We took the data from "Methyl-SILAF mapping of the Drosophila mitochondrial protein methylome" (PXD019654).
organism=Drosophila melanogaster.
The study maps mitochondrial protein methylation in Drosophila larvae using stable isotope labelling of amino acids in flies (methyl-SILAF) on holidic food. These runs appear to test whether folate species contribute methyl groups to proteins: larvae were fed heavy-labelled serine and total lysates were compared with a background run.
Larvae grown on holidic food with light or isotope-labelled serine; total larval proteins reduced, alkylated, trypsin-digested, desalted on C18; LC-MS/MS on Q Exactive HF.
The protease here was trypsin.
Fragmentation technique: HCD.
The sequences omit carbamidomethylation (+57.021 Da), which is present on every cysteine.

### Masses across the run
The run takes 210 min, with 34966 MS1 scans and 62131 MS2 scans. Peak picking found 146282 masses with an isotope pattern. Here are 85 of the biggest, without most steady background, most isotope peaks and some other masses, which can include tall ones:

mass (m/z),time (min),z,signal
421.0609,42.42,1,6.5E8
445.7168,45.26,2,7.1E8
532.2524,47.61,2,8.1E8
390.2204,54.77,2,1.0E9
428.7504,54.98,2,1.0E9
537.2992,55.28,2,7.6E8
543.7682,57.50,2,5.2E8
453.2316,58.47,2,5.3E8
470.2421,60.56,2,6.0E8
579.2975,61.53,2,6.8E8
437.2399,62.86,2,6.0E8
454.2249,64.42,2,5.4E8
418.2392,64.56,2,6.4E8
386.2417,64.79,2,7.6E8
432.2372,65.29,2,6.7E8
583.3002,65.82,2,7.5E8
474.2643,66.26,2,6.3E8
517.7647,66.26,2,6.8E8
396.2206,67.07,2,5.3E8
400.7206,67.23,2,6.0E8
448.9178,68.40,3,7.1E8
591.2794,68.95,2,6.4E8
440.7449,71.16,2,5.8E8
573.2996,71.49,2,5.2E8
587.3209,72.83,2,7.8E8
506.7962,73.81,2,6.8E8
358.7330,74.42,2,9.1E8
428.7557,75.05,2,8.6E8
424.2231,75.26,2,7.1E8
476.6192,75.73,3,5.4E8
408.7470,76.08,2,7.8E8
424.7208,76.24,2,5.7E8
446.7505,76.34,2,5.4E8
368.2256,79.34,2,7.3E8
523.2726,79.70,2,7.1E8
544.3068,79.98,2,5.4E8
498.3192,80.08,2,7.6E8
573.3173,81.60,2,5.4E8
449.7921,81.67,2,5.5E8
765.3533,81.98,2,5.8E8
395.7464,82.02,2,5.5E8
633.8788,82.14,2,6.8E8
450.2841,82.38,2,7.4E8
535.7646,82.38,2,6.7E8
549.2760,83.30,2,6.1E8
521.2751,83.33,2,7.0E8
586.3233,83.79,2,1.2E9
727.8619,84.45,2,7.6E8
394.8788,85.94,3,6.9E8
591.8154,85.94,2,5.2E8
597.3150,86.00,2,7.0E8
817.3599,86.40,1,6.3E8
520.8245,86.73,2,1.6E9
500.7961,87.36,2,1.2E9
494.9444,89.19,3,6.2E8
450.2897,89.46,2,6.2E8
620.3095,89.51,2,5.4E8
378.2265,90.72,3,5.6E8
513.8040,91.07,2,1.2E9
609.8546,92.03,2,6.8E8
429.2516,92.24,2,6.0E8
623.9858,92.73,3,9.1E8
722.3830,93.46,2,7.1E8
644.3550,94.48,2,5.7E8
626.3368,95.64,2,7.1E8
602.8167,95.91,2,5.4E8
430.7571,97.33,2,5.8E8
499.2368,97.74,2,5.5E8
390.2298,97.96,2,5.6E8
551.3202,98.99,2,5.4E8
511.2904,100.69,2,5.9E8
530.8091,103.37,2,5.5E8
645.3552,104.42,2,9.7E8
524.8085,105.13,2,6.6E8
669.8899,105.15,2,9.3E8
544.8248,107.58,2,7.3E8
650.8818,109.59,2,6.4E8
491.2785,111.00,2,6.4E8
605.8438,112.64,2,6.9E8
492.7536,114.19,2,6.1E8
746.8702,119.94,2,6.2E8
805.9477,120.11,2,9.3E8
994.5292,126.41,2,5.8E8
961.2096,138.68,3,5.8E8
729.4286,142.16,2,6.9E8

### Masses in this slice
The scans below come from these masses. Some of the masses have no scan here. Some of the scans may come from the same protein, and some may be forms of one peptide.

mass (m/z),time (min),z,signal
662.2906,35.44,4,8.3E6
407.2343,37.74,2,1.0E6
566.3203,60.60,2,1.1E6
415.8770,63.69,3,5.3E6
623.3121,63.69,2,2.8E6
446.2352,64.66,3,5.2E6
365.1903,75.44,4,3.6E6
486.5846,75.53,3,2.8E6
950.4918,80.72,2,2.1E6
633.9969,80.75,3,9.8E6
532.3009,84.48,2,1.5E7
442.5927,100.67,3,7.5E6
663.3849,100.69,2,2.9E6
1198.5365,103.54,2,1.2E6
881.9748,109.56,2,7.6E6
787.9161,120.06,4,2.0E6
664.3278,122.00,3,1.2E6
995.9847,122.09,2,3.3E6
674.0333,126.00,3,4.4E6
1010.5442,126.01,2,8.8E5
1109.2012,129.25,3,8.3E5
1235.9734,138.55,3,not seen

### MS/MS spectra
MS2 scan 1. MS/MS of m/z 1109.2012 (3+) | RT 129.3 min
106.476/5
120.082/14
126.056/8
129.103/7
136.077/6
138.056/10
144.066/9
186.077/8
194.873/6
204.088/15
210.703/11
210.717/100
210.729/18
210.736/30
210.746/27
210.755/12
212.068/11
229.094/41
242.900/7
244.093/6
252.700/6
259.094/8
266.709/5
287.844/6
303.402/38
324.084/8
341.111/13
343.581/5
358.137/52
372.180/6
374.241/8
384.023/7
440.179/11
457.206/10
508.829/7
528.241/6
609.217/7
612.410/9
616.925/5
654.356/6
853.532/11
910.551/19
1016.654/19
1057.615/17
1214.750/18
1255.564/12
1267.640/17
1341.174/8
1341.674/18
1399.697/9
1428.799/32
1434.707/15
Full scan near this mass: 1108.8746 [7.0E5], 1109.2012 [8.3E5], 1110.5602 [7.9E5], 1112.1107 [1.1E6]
Peptide call: NNEVADFPAPIYELNERNPEFN(deam)VNYQVK isolated at M+1 15%; else NNEVADFPAPIYELNERN(deam)PEFNVNYQVK isolated at M+1 15%; else NNEVADFPAPIYELN(deam)ERNPEFNVNYQVK isolated at M+1 15%; else NNEVADFPAPIYELNERNPEFNVN(deam)YQVK isolated at M+1 10%
Protein: Chitinase-like protein Idgf4 (Idgf4, Q9W303), if the peptide is right
Matched peaks for the first candidate:
mz,ion
374.241,y3
1341.674,y22(2+)
1434.707,y24(2+)
229.094,b2
358.137,b3
457.206,b4
528.241,b5
129.103,y1-H2O
212.068,b2-NH3
341.111,b3-NH3
440.179,b4-NH3
120.082,F immonium
136.077,Y immonium

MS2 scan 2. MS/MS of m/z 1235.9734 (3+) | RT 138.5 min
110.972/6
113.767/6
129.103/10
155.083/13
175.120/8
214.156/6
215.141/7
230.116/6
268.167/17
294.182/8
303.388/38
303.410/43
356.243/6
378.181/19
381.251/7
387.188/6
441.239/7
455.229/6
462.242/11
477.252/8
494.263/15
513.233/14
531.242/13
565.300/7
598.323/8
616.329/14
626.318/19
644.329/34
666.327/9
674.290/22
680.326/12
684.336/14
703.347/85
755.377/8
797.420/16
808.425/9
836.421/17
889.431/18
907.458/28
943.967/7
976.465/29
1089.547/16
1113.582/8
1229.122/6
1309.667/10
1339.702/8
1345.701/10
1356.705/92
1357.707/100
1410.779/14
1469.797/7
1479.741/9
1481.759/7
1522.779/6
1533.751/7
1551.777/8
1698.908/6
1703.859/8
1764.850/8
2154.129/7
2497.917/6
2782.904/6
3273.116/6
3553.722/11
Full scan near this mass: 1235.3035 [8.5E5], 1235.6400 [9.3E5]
Peptide call: DSGLTGLPPVAEADGVAPAGTQTQIPGLLSWPEVCAK isolated at M+3 90%
Protein: Chitinase-like protein Idgf4 (Idgf4, Q9W303)
Matched peaks:
mz,ion
378.181,y3
477.252,y4
703.347,y6
889.431,y7
976.465,y8
1089.547,y9
1356.705,y12
1469.797,y13
1698.908,y15
1481.759,y29(2+)
531.242,b6
644.329,b7
1479.741,b16
129.103,y1-H2O
513.233,b6-H2O
626.318,b7-H2O
616.329,a7
230.116,AGT internal
268.167,GLP internal
294.182,PPV internal
381.251,IPGL internal
455.229,PAGTQ internal
494.263,PPVAE internal
565.300,PPVAEA internal
1357.707,y12+i

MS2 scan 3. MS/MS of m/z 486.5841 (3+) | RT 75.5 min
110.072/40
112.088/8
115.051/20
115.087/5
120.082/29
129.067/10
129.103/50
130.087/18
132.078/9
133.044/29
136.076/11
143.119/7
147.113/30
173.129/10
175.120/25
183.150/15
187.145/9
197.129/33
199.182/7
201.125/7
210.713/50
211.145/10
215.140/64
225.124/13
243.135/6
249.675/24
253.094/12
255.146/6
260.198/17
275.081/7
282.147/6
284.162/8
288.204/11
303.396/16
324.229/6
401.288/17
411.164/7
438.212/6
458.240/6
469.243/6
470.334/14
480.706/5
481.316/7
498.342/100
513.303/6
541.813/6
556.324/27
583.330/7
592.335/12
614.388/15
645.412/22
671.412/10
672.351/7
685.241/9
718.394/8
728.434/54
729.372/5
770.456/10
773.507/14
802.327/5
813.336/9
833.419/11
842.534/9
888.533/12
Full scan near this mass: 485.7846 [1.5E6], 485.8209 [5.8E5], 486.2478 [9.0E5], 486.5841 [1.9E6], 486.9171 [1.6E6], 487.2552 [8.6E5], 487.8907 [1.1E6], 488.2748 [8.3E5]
Peptide call: GGCTGHDKFPILR 99%
Protein: Chitinase-like protein Idgf4 (Idgf4, Q9W303)
Matched peaks:
mz,ion
175.120,y1
288.204,y2
401.288,y3
498.342,y4
249.675,y4(2+)
645.412,y5
773.507,y6
888.533,y7
513.303,y8(2+)
541.813,y9(2+)
592.335,y10(2+)
672.351,y11(2+)
115.051,b2
275.081,b3
685.241,b7
813.336,b8
480.706,b9(2+)
481.316,y4-NH3
583.330,y10-H2O(2+)
729.372,precursor(2+)
324.229,PIL internal
411.164,TGHD internal
438.212,GHDK internal
110.072,H immonium
112.088,R-NH3 immonium
120.082,F immonium
133.044,C(cam) immonium
Further peaks fit a co-eluting peptide: EIGGGSPILK [z=2] - y1 147.113, b2 243.135, y2 260.198, y4 470.334, y6 614.388, y7 671.412, y8 728.434

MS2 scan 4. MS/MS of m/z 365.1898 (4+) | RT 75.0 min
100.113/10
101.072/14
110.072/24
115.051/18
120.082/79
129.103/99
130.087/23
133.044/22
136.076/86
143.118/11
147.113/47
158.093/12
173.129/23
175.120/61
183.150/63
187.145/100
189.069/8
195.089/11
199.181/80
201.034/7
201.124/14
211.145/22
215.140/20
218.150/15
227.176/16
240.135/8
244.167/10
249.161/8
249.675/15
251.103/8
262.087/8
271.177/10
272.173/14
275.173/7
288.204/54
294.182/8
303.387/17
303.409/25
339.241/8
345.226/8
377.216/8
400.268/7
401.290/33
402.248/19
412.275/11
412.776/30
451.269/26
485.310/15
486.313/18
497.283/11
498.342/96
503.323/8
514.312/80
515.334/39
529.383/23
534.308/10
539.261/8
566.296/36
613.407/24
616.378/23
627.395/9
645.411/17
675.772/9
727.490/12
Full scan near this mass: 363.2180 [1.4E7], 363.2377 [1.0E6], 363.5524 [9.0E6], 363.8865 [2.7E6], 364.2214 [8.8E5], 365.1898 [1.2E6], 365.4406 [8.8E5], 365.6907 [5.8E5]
The same neutral mass as scan 3, in a different charge state and at about the same time. Recurring here: that scan's b2, y1, y2, y3, y4, y4(2+) and y5.
Peptide call: GGCTGHDKFPILR 99%
Protein: Chitinase-like protein Idgf4 (Idgf4, Q9W303)
Matched peaks:
mz,ion
175.120,y1
288.204,y2
401.290,y3
498.342,y4
249.675,y4(2+)
645.411,y5
115.051,b2
158.093,y1-NH3
271.177,y2-NH3
486.313,KFPI internal
110.072,H immonium
120.082,F immonium
133.044,C(cam) immonium

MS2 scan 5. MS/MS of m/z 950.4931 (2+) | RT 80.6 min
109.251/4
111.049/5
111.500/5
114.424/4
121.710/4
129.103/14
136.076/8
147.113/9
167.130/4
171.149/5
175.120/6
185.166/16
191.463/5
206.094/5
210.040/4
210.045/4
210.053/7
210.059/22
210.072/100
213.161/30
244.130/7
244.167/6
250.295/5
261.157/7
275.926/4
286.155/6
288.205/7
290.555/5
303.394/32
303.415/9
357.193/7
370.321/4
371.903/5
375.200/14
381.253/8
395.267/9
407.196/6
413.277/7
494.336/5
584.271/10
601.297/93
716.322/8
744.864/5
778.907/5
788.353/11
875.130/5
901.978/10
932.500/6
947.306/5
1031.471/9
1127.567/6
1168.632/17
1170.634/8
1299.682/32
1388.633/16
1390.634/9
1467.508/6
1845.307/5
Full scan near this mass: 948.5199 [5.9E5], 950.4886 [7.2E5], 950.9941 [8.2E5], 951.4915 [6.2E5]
Peptide call: VLLSVGGDKDTVDPENNK 99%
Protein: Chitinase-like protein Idgf4 (Idgf4, Q9W303)
Matched peaks:
mz,ion
147.113,y1
261.157,y2
375.200,y3
601.297,y5
716.322,y6
1031.471,y9
1388.633,y13
213.161,b2
413.277,b4
1299.682,b13
129.103,y1-H2O
244.130,y2-NH3
584.271,y5-NH3
395.267,b4-H2O
494.336,b5-H2O
185.166,a2

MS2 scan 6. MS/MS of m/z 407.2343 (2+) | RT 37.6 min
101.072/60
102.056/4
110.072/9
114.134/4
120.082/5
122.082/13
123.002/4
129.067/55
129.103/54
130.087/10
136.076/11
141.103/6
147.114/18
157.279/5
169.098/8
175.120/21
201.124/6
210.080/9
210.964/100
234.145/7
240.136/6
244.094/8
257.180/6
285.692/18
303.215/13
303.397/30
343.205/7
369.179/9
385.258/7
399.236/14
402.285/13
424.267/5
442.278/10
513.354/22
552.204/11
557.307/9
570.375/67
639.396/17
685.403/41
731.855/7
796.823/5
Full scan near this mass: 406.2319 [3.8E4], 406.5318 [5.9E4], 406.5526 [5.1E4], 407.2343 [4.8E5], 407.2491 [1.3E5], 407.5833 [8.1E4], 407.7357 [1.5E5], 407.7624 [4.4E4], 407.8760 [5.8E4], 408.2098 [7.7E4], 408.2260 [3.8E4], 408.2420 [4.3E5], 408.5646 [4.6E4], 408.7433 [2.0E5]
Peptide call: GADGPLRK 98%
Protein: Chitinase-like protein Idgf4 (Idgf4, Q9W303)
Matched peaks:
mz,ion
147.114,y1
303.215,y2
513.354,y4
257.180,y4(2+)
570.375,y5
285.692,y5(2+)
685.403,y6
343.205,y6(2+)
129.067,b2
244.094,b3
129.103,y1-H2O
130.087,y1-NH3
101.072,a2
424.267,GPLR internal

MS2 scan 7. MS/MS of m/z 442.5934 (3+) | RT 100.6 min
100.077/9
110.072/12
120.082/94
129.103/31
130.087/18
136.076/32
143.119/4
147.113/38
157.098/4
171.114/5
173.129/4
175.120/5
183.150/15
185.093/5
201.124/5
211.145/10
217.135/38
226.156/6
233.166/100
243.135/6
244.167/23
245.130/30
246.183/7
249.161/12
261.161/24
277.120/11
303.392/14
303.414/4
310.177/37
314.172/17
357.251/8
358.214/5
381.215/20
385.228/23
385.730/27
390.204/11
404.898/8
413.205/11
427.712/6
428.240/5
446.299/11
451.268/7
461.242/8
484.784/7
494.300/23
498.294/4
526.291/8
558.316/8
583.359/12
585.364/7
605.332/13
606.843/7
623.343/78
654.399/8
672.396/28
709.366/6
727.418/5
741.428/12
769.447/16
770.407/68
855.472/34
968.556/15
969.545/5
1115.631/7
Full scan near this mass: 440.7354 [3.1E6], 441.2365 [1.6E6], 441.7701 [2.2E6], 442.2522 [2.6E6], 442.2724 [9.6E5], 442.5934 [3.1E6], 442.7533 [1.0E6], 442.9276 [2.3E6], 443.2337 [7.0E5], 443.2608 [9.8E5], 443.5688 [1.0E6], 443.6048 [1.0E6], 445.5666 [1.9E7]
Peptide call: IPFINSAHSLVK 99%
Protein: Chitinase-like protein Idgf4 (Idgf4, Q9W303)
Matched peaks:
mz,ion
147.113,y1
246.183,y2
446.299,y4
583.359,y5
654.399,y6
741.428,y7
855.472,y8
428.240,y8(2+)
968.556,y9
484.784,y9(2+)
1115.631,y10
558.316,y10(2+)
606.843,y11(2+)
404.898,y11(3+)
211.145,b2
358.214,b3
129.103,y1-H2O
130.087,y1-NH3
183.150,a2
110.072,H immonium
120.082,F immonium

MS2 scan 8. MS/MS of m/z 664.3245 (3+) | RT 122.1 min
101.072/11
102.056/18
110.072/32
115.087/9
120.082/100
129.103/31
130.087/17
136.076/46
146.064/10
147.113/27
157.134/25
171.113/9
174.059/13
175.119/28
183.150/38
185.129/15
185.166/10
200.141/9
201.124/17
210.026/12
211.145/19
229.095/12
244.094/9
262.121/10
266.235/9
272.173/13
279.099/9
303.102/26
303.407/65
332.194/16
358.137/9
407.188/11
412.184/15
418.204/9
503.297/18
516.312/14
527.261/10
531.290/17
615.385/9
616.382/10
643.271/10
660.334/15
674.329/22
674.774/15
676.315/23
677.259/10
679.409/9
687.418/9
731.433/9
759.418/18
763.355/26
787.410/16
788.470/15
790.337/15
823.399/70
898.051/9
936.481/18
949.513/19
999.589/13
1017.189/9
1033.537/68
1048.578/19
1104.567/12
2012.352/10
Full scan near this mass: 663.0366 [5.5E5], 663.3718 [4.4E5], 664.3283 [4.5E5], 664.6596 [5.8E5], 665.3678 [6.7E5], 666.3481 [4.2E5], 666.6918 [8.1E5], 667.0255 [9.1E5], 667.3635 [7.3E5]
Peptide call: NNEVADFPAPIYELNER 99%
Protein: Chitinase-like protein Idgf4 (Idgf4, Q9W303)
Matched peaks:
mz,ion
175.119,y1
418.204,y3
531.290,y4
660.334,y5
823.399,y6
936.481,y7
1033.537,y8
1104.567,y9
229.095,b2
358.137,b3
643.271,b6
790.337,b7
102.056,E immonium
120.082,F immonium
136.076,Y immonium

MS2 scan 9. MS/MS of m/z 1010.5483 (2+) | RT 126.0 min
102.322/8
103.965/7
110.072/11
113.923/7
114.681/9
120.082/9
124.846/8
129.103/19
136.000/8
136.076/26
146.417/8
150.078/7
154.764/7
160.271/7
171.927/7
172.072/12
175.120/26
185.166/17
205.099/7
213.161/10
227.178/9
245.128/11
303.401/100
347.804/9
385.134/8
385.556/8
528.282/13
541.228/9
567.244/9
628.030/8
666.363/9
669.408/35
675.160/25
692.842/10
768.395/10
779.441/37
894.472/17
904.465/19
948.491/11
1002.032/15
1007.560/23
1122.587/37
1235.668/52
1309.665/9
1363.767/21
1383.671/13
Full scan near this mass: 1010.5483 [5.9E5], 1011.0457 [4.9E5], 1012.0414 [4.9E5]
Peptide call: LVSNNEKLDLDLGSSLFR 99%
Protein: Chitinase-like protein Idgf4 (Idgf4, Q9W303)
Matched peaks:
mz,ion
175.120,y1
666.363,y6
779.441,y7
894.472,y8
1007.560,y9
1122.587,y10
1235.668,y11
1363.767,y12
904.465,y16(2+)
213.161,b2
528.282,b5
768.395,b7-NH3
185.166,a2
1002.032,precursor-NH3(2+)
120.082,F immonium

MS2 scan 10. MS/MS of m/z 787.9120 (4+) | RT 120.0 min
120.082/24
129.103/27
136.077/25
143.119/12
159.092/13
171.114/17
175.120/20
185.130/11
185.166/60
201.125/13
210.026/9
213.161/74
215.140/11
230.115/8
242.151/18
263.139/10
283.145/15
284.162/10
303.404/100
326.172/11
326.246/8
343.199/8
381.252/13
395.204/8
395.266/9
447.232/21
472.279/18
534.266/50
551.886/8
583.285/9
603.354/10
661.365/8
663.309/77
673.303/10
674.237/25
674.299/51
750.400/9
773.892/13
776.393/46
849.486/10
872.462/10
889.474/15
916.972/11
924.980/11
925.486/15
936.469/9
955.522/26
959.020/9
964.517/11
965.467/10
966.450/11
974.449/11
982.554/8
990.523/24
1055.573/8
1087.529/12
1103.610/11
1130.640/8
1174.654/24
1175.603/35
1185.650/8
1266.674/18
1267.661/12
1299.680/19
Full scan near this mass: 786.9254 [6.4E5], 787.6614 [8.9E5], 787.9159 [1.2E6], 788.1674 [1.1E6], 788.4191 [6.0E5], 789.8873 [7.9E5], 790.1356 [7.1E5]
Peptide call: VLLSVGGDKDTVDPENNKYLTLLESSNAR isolated at M+1 65%; else VLLSVGGDKDTVDPEN(deam)NKYLTLLESSNAR 10%; else VLLSVGGDKDTVDPENN(deam)KYLTLLESSNAR 10%
Protein: Chitinase-like protein Idgf4 (Idgf4, Q9W303)
Matched peaks for the first candidate:
mz,ion
175.120,y1
447.232,y4
534.266,y5
663.309,y6
776.393,y7
889.474,y8
990.523,y9
1103.610,y10
1266.674,y11
924.980,y16(2+)
213.161,b2
326.246,b3
1299.680,b13
395.266,b4-H2O
185.166,a2
201.125,LS internal
215.140,LT internal
583.285,PENNK internal
136.077,Y immonium
925.486,y16(2+)+i

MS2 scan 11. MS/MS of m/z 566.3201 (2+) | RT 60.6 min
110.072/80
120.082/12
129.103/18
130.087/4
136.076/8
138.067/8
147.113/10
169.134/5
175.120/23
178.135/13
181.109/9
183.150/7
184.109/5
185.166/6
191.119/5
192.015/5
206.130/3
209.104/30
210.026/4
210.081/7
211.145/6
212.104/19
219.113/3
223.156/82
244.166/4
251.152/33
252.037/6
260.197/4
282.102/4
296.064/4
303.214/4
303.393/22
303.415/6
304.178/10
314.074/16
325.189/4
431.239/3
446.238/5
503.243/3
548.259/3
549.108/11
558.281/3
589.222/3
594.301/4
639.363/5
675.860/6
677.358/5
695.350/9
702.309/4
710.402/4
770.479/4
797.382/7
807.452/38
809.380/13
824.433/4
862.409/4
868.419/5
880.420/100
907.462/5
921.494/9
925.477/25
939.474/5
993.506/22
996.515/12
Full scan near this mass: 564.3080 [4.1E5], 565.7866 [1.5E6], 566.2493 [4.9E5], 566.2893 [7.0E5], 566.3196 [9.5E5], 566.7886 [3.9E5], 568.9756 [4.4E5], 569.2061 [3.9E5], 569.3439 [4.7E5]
Peptide call: LPNPANQHLK 99%
Protein: Chitinase-like protein Idgf4 (Idgf4, Q9W303)
Matched peaks:
mz,ion
147.113,y1
260.197,y2
639.363,y5
710.402,y6
807.452,y7
921.494,y8
211.145,b2
325.189,b3
129.103,y1-H2O
130.087,y1-NH3
183.150,a2
548.259,PANQH internal
110.072,H immonium
Further peaks fit a co-eluting peptide: HIASFEAAER [z=2] - y1 175.120, b2 251.152, y4 446.238, y7 809.380, y8 880.420, y9 993.506

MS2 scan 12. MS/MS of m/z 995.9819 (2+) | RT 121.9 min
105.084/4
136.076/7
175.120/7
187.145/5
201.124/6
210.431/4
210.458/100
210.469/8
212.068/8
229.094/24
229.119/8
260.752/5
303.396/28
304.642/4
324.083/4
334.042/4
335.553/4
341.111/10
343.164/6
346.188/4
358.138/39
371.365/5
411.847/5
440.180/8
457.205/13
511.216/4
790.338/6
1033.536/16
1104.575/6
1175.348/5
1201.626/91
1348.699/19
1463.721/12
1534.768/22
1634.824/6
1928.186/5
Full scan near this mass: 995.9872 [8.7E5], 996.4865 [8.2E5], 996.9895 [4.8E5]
Same neutral mass as scan 8, in a different charge state and at about the same time. Recurring here: scan 8's b2, b3, b7, y1, y8 and y9.
Peptide call: NNEVADFPAPIYELNER 99%
Protein: Chitinase-like protein Idgf4 (Idgf4, Q9W303)
Matched peaks:
mz,ion
175.120,y1
1033.536,y8
1104.575,y9
1201.626,y10
1348.699,y11
1463.721,y12
1534.768,y13
229.094,b2
358.138,b3
457.205,b4
790.338,b7
212.068,b2-NH3
341.111,b3-NH3
440.180,b4-NH3
511.216,b5-NH3
201.124,EV-CO internal
229.119,EV internal
343.164,NEV internal
136.076,Y immonium

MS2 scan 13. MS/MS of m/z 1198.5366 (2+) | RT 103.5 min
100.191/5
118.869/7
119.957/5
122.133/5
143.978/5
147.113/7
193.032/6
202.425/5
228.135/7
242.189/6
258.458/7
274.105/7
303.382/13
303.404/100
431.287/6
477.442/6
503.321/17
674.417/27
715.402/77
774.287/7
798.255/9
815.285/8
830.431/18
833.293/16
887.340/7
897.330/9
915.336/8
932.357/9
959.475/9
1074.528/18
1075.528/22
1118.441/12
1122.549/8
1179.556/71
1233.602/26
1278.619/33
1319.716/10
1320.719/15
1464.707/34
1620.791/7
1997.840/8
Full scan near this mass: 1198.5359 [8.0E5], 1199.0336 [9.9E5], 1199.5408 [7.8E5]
Peptide call: SADDSGENGVWVGYEDPDTAAIK 99%
Protein: Chitinase-like protein Idgf4 (Idgf4, Q9W303)
Matched peaks:
mz,ion
147.113,y1
503.321,y5
715.402,y7
830.431,y8
959.475,y9
1122.549,y10
1179.556,y11
1278.619,y12
1464.707,y13
1620.791,y15
274.105,b3
833.293,b9
932.357,b10
1118.441,b11
242.189,y2-H2O
815.285,b9-H2O
915.336,b10-NH3

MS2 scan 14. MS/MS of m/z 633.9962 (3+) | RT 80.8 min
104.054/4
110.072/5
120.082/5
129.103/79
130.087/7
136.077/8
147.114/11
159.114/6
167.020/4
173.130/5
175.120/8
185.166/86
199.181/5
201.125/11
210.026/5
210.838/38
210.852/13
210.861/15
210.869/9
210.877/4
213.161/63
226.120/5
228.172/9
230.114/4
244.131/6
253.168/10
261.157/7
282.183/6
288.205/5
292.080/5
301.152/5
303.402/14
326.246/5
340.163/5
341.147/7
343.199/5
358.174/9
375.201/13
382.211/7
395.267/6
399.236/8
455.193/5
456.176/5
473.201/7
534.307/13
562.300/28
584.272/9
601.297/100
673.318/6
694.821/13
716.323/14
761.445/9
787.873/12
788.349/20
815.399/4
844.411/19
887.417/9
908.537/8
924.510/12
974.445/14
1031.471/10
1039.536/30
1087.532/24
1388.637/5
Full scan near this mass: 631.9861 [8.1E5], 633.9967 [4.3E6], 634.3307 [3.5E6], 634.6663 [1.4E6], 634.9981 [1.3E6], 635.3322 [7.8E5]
The same neutral mass as scan 5, in a different charge state and at about the same time. Shared peaks include scan 5's b2, y1, y2, y3, y5, y6, y9 and y13.
Peptide call: VLLSVGGDKDTVDPENNK 99%
Protein: Chitinase-like protein Idgf4 (Idgf4, Q9W303)
Matched peaks:
mz,ion
147.114,y1
261.157,y2
375.201,y3
601.297,y5
301.152,y5(2+)
716.323,y6
815.399,y7
1031.471,y9
1388.637,y13
694.821,y13(2+)
787.873,y15(2+)
844.411,y16(2+)
213.161,b2
326.246,b3
129.103,y1-H2O
130.087,y1-NH3
244.131,y2-NH3
358.174,y3-NH3
584.272,y5-NH3
395.267,b4-H2O
185.166,a2
173.130,LS-CO internal
201.125,LS internal
341.147,PEN internal
455.193,PENN internal
456.176,DPEN internal

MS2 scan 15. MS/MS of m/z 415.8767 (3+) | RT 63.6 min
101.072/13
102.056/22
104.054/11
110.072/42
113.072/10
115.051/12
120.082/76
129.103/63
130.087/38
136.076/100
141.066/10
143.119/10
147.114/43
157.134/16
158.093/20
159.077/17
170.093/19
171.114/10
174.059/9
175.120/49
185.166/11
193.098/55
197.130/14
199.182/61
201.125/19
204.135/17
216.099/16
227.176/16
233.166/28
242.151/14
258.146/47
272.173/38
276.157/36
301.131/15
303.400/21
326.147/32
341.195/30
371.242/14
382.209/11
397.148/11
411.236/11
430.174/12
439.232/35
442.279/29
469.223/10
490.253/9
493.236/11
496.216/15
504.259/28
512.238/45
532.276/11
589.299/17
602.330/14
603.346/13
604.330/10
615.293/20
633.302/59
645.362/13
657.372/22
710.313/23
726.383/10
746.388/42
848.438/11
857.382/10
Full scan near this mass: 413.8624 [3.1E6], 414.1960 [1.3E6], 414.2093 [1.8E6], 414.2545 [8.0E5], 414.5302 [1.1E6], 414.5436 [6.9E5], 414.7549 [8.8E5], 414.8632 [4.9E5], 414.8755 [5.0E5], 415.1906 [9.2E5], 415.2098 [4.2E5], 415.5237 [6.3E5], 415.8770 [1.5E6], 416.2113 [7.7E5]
Peptide call: IFSGDHVVDEK 99%
Protein: Chitinase-like protein Idgf4 (Idgf4, Q9W303)
Matched peaks:
mz,ion
147.114,y1
276.157,y2
490.253,y4
726.383,y6
493.236,y9(2+)
129.103,y1-H2O
130.087,y1-NH3
258.146,y2-H2O
233.166,a2
397.148,SGDH internal
102.056,E immonium
110.072,H immonium
120.082,F immonium

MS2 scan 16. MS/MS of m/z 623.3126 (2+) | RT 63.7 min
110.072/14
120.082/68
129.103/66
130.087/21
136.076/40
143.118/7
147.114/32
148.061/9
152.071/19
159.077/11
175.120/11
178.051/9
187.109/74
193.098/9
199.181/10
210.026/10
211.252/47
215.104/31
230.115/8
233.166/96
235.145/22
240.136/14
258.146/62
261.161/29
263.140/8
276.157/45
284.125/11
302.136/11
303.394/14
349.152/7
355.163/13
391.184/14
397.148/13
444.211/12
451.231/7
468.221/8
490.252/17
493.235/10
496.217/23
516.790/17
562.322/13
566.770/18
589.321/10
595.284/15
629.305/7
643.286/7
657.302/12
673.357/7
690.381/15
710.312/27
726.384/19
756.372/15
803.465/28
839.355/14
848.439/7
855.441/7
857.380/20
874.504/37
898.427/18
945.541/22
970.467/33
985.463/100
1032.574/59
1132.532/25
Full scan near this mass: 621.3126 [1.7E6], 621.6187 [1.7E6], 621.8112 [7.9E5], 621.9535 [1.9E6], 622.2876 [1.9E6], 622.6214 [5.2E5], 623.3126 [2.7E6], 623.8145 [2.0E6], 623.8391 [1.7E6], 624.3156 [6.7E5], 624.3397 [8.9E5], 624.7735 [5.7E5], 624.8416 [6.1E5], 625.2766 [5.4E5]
The same neutral mass as scan 15, in a different charge state and at about the same time. The peaks in common include that scan's y1, y2, y4, y6 and y9(2+).
Peptide call: IFSGDHVVDEK 99%
Protein: Chitinase-like protein Idgf4 (Idgf4, Q9W303)
Matched peaks:
mz,ion
147.114,y1
276.157,y2
391.184,y3
490.252,y4
589.321,y5
726.384,y6
898.427,y8
985.463,y9
493.235,y9(2+)
1132.532,y10
566.770,y10(2+)
261.161,b2
657.302,b6
756.372,b7
855.441,b8
970.467,b9
129.103,y1-H2O
130.087,y1-NH3
258.146,y2-H2O
233.166,a2
629.305,a6
397.148,SGDH internal
451.231,DHVV internal
110.072,H immonium
120.082,F immonium
Further peaks fit a co-eluting peptide: DVSAALQTAKDK [z=2] - b2 215.104, b3 302.136, b5 444.211, y5 562.322, y6 690.381, y7 803.465, y8 874.504, y9 945.541, y10 1032.574

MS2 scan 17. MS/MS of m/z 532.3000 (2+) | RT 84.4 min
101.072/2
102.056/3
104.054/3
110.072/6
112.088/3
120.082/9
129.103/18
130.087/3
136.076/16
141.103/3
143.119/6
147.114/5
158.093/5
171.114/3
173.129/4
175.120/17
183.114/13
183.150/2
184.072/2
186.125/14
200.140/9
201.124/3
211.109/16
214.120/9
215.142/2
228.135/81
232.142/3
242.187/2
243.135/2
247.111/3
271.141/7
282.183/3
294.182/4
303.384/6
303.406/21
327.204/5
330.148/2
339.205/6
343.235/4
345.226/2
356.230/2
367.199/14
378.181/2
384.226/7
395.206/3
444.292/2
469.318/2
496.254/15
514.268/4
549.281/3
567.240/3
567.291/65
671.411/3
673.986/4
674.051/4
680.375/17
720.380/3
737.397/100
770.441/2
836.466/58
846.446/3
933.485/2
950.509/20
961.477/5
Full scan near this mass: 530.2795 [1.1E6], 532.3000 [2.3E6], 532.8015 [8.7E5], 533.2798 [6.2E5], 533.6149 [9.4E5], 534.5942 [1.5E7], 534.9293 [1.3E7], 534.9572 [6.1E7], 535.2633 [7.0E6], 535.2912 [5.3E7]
Peptide call: INVGIATYGR 99%
Protein: Chitinase-like protein Idgf4 (Idgf4, Q9W303)
Matched peaks:
mz,ion
175.120,y1
232.142,y2
395.206,y3
496.254,y4
567.291,y5
680.375,y6
737.397,y7
836.466,y8
950.509,y9
228.135,b2
327.204,b3
384.226,b4
158.093,y1-NH3
378.181,y3-NH3
549.281,y5-H2O
933.485,y9-NH3
211.109,b2-NH3
367.199,b4-NH3
200.140,a2
356.230,a4
143.119,GI-CO internal
171.114,GI internal
186.125,NV-CO internal
214.120,NV internal
271.141,NVG internal
112.088,R-NH3 immonium
136.076,Y immonium

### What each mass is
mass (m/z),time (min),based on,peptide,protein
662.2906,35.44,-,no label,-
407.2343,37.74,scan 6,GADGPLRK,Idgf4
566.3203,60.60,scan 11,LPNPANQHLK,Idgf4
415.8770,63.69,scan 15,IFSGDHVVDEK,Idgf4
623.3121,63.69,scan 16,IFSGDHVVDEK,Idgf4
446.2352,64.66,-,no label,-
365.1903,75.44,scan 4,GGCTGHDKFPILR,Idgf4
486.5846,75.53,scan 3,GGCTGHDKFPILR,Idgf4
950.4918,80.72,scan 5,VLLSVGGDKDTVDPENNK,Idgf4
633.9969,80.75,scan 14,VLLSVGGDKDTVDPENNK,Idgf4
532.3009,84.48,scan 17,INVGIATYGR,Idgf4
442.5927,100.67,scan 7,IPFINSAHSLVK,Idgf4
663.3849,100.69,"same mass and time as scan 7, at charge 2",IPFINSAHSLVK,Idgf4
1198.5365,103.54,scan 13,SADDSGENGVWVGYEDPDTAAIK,Idgf4
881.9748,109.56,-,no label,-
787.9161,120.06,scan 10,VLLSVGGDKDTVDPENNKYLTLLESSNAR isolated at M+1 (uncertain),Idgf4
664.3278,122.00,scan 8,NNEVADFPAPIYELNER,Idgf4
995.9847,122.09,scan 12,NNEVADFPAPIYELNER,Idgf4
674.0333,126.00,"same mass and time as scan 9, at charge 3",LVSNNEKLDLDLGSSLFR,Idgf4
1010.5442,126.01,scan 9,LVSNNEKLDLDLGSSLFR,Idgf4
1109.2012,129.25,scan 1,NNEVADFPAPIYELNERNPEFN(deam)VNYQVK isolated at M+1 (only a guess),"Idgf4, if the peptide is right"
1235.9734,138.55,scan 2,DSGLTGLPPVAEADGVAPAGTQTQIPGLLSWPEVCAK isolated at M+3,Idgf4

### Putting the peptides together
- Scans 2, 3, 4, 5, 6, 7, 8, 9, 10, 11, 12, 13, 14, 15, 16 and 17: 12 peptides of Chitinase-like protein Idgf4 (Idgf4, Q9W303). These scans cover residues 73-90, 104-144, 179-189, 254-270, 293-302, 309-363, 378-400 and 424-436 of its 442 residues. Scan 1 may belong here too.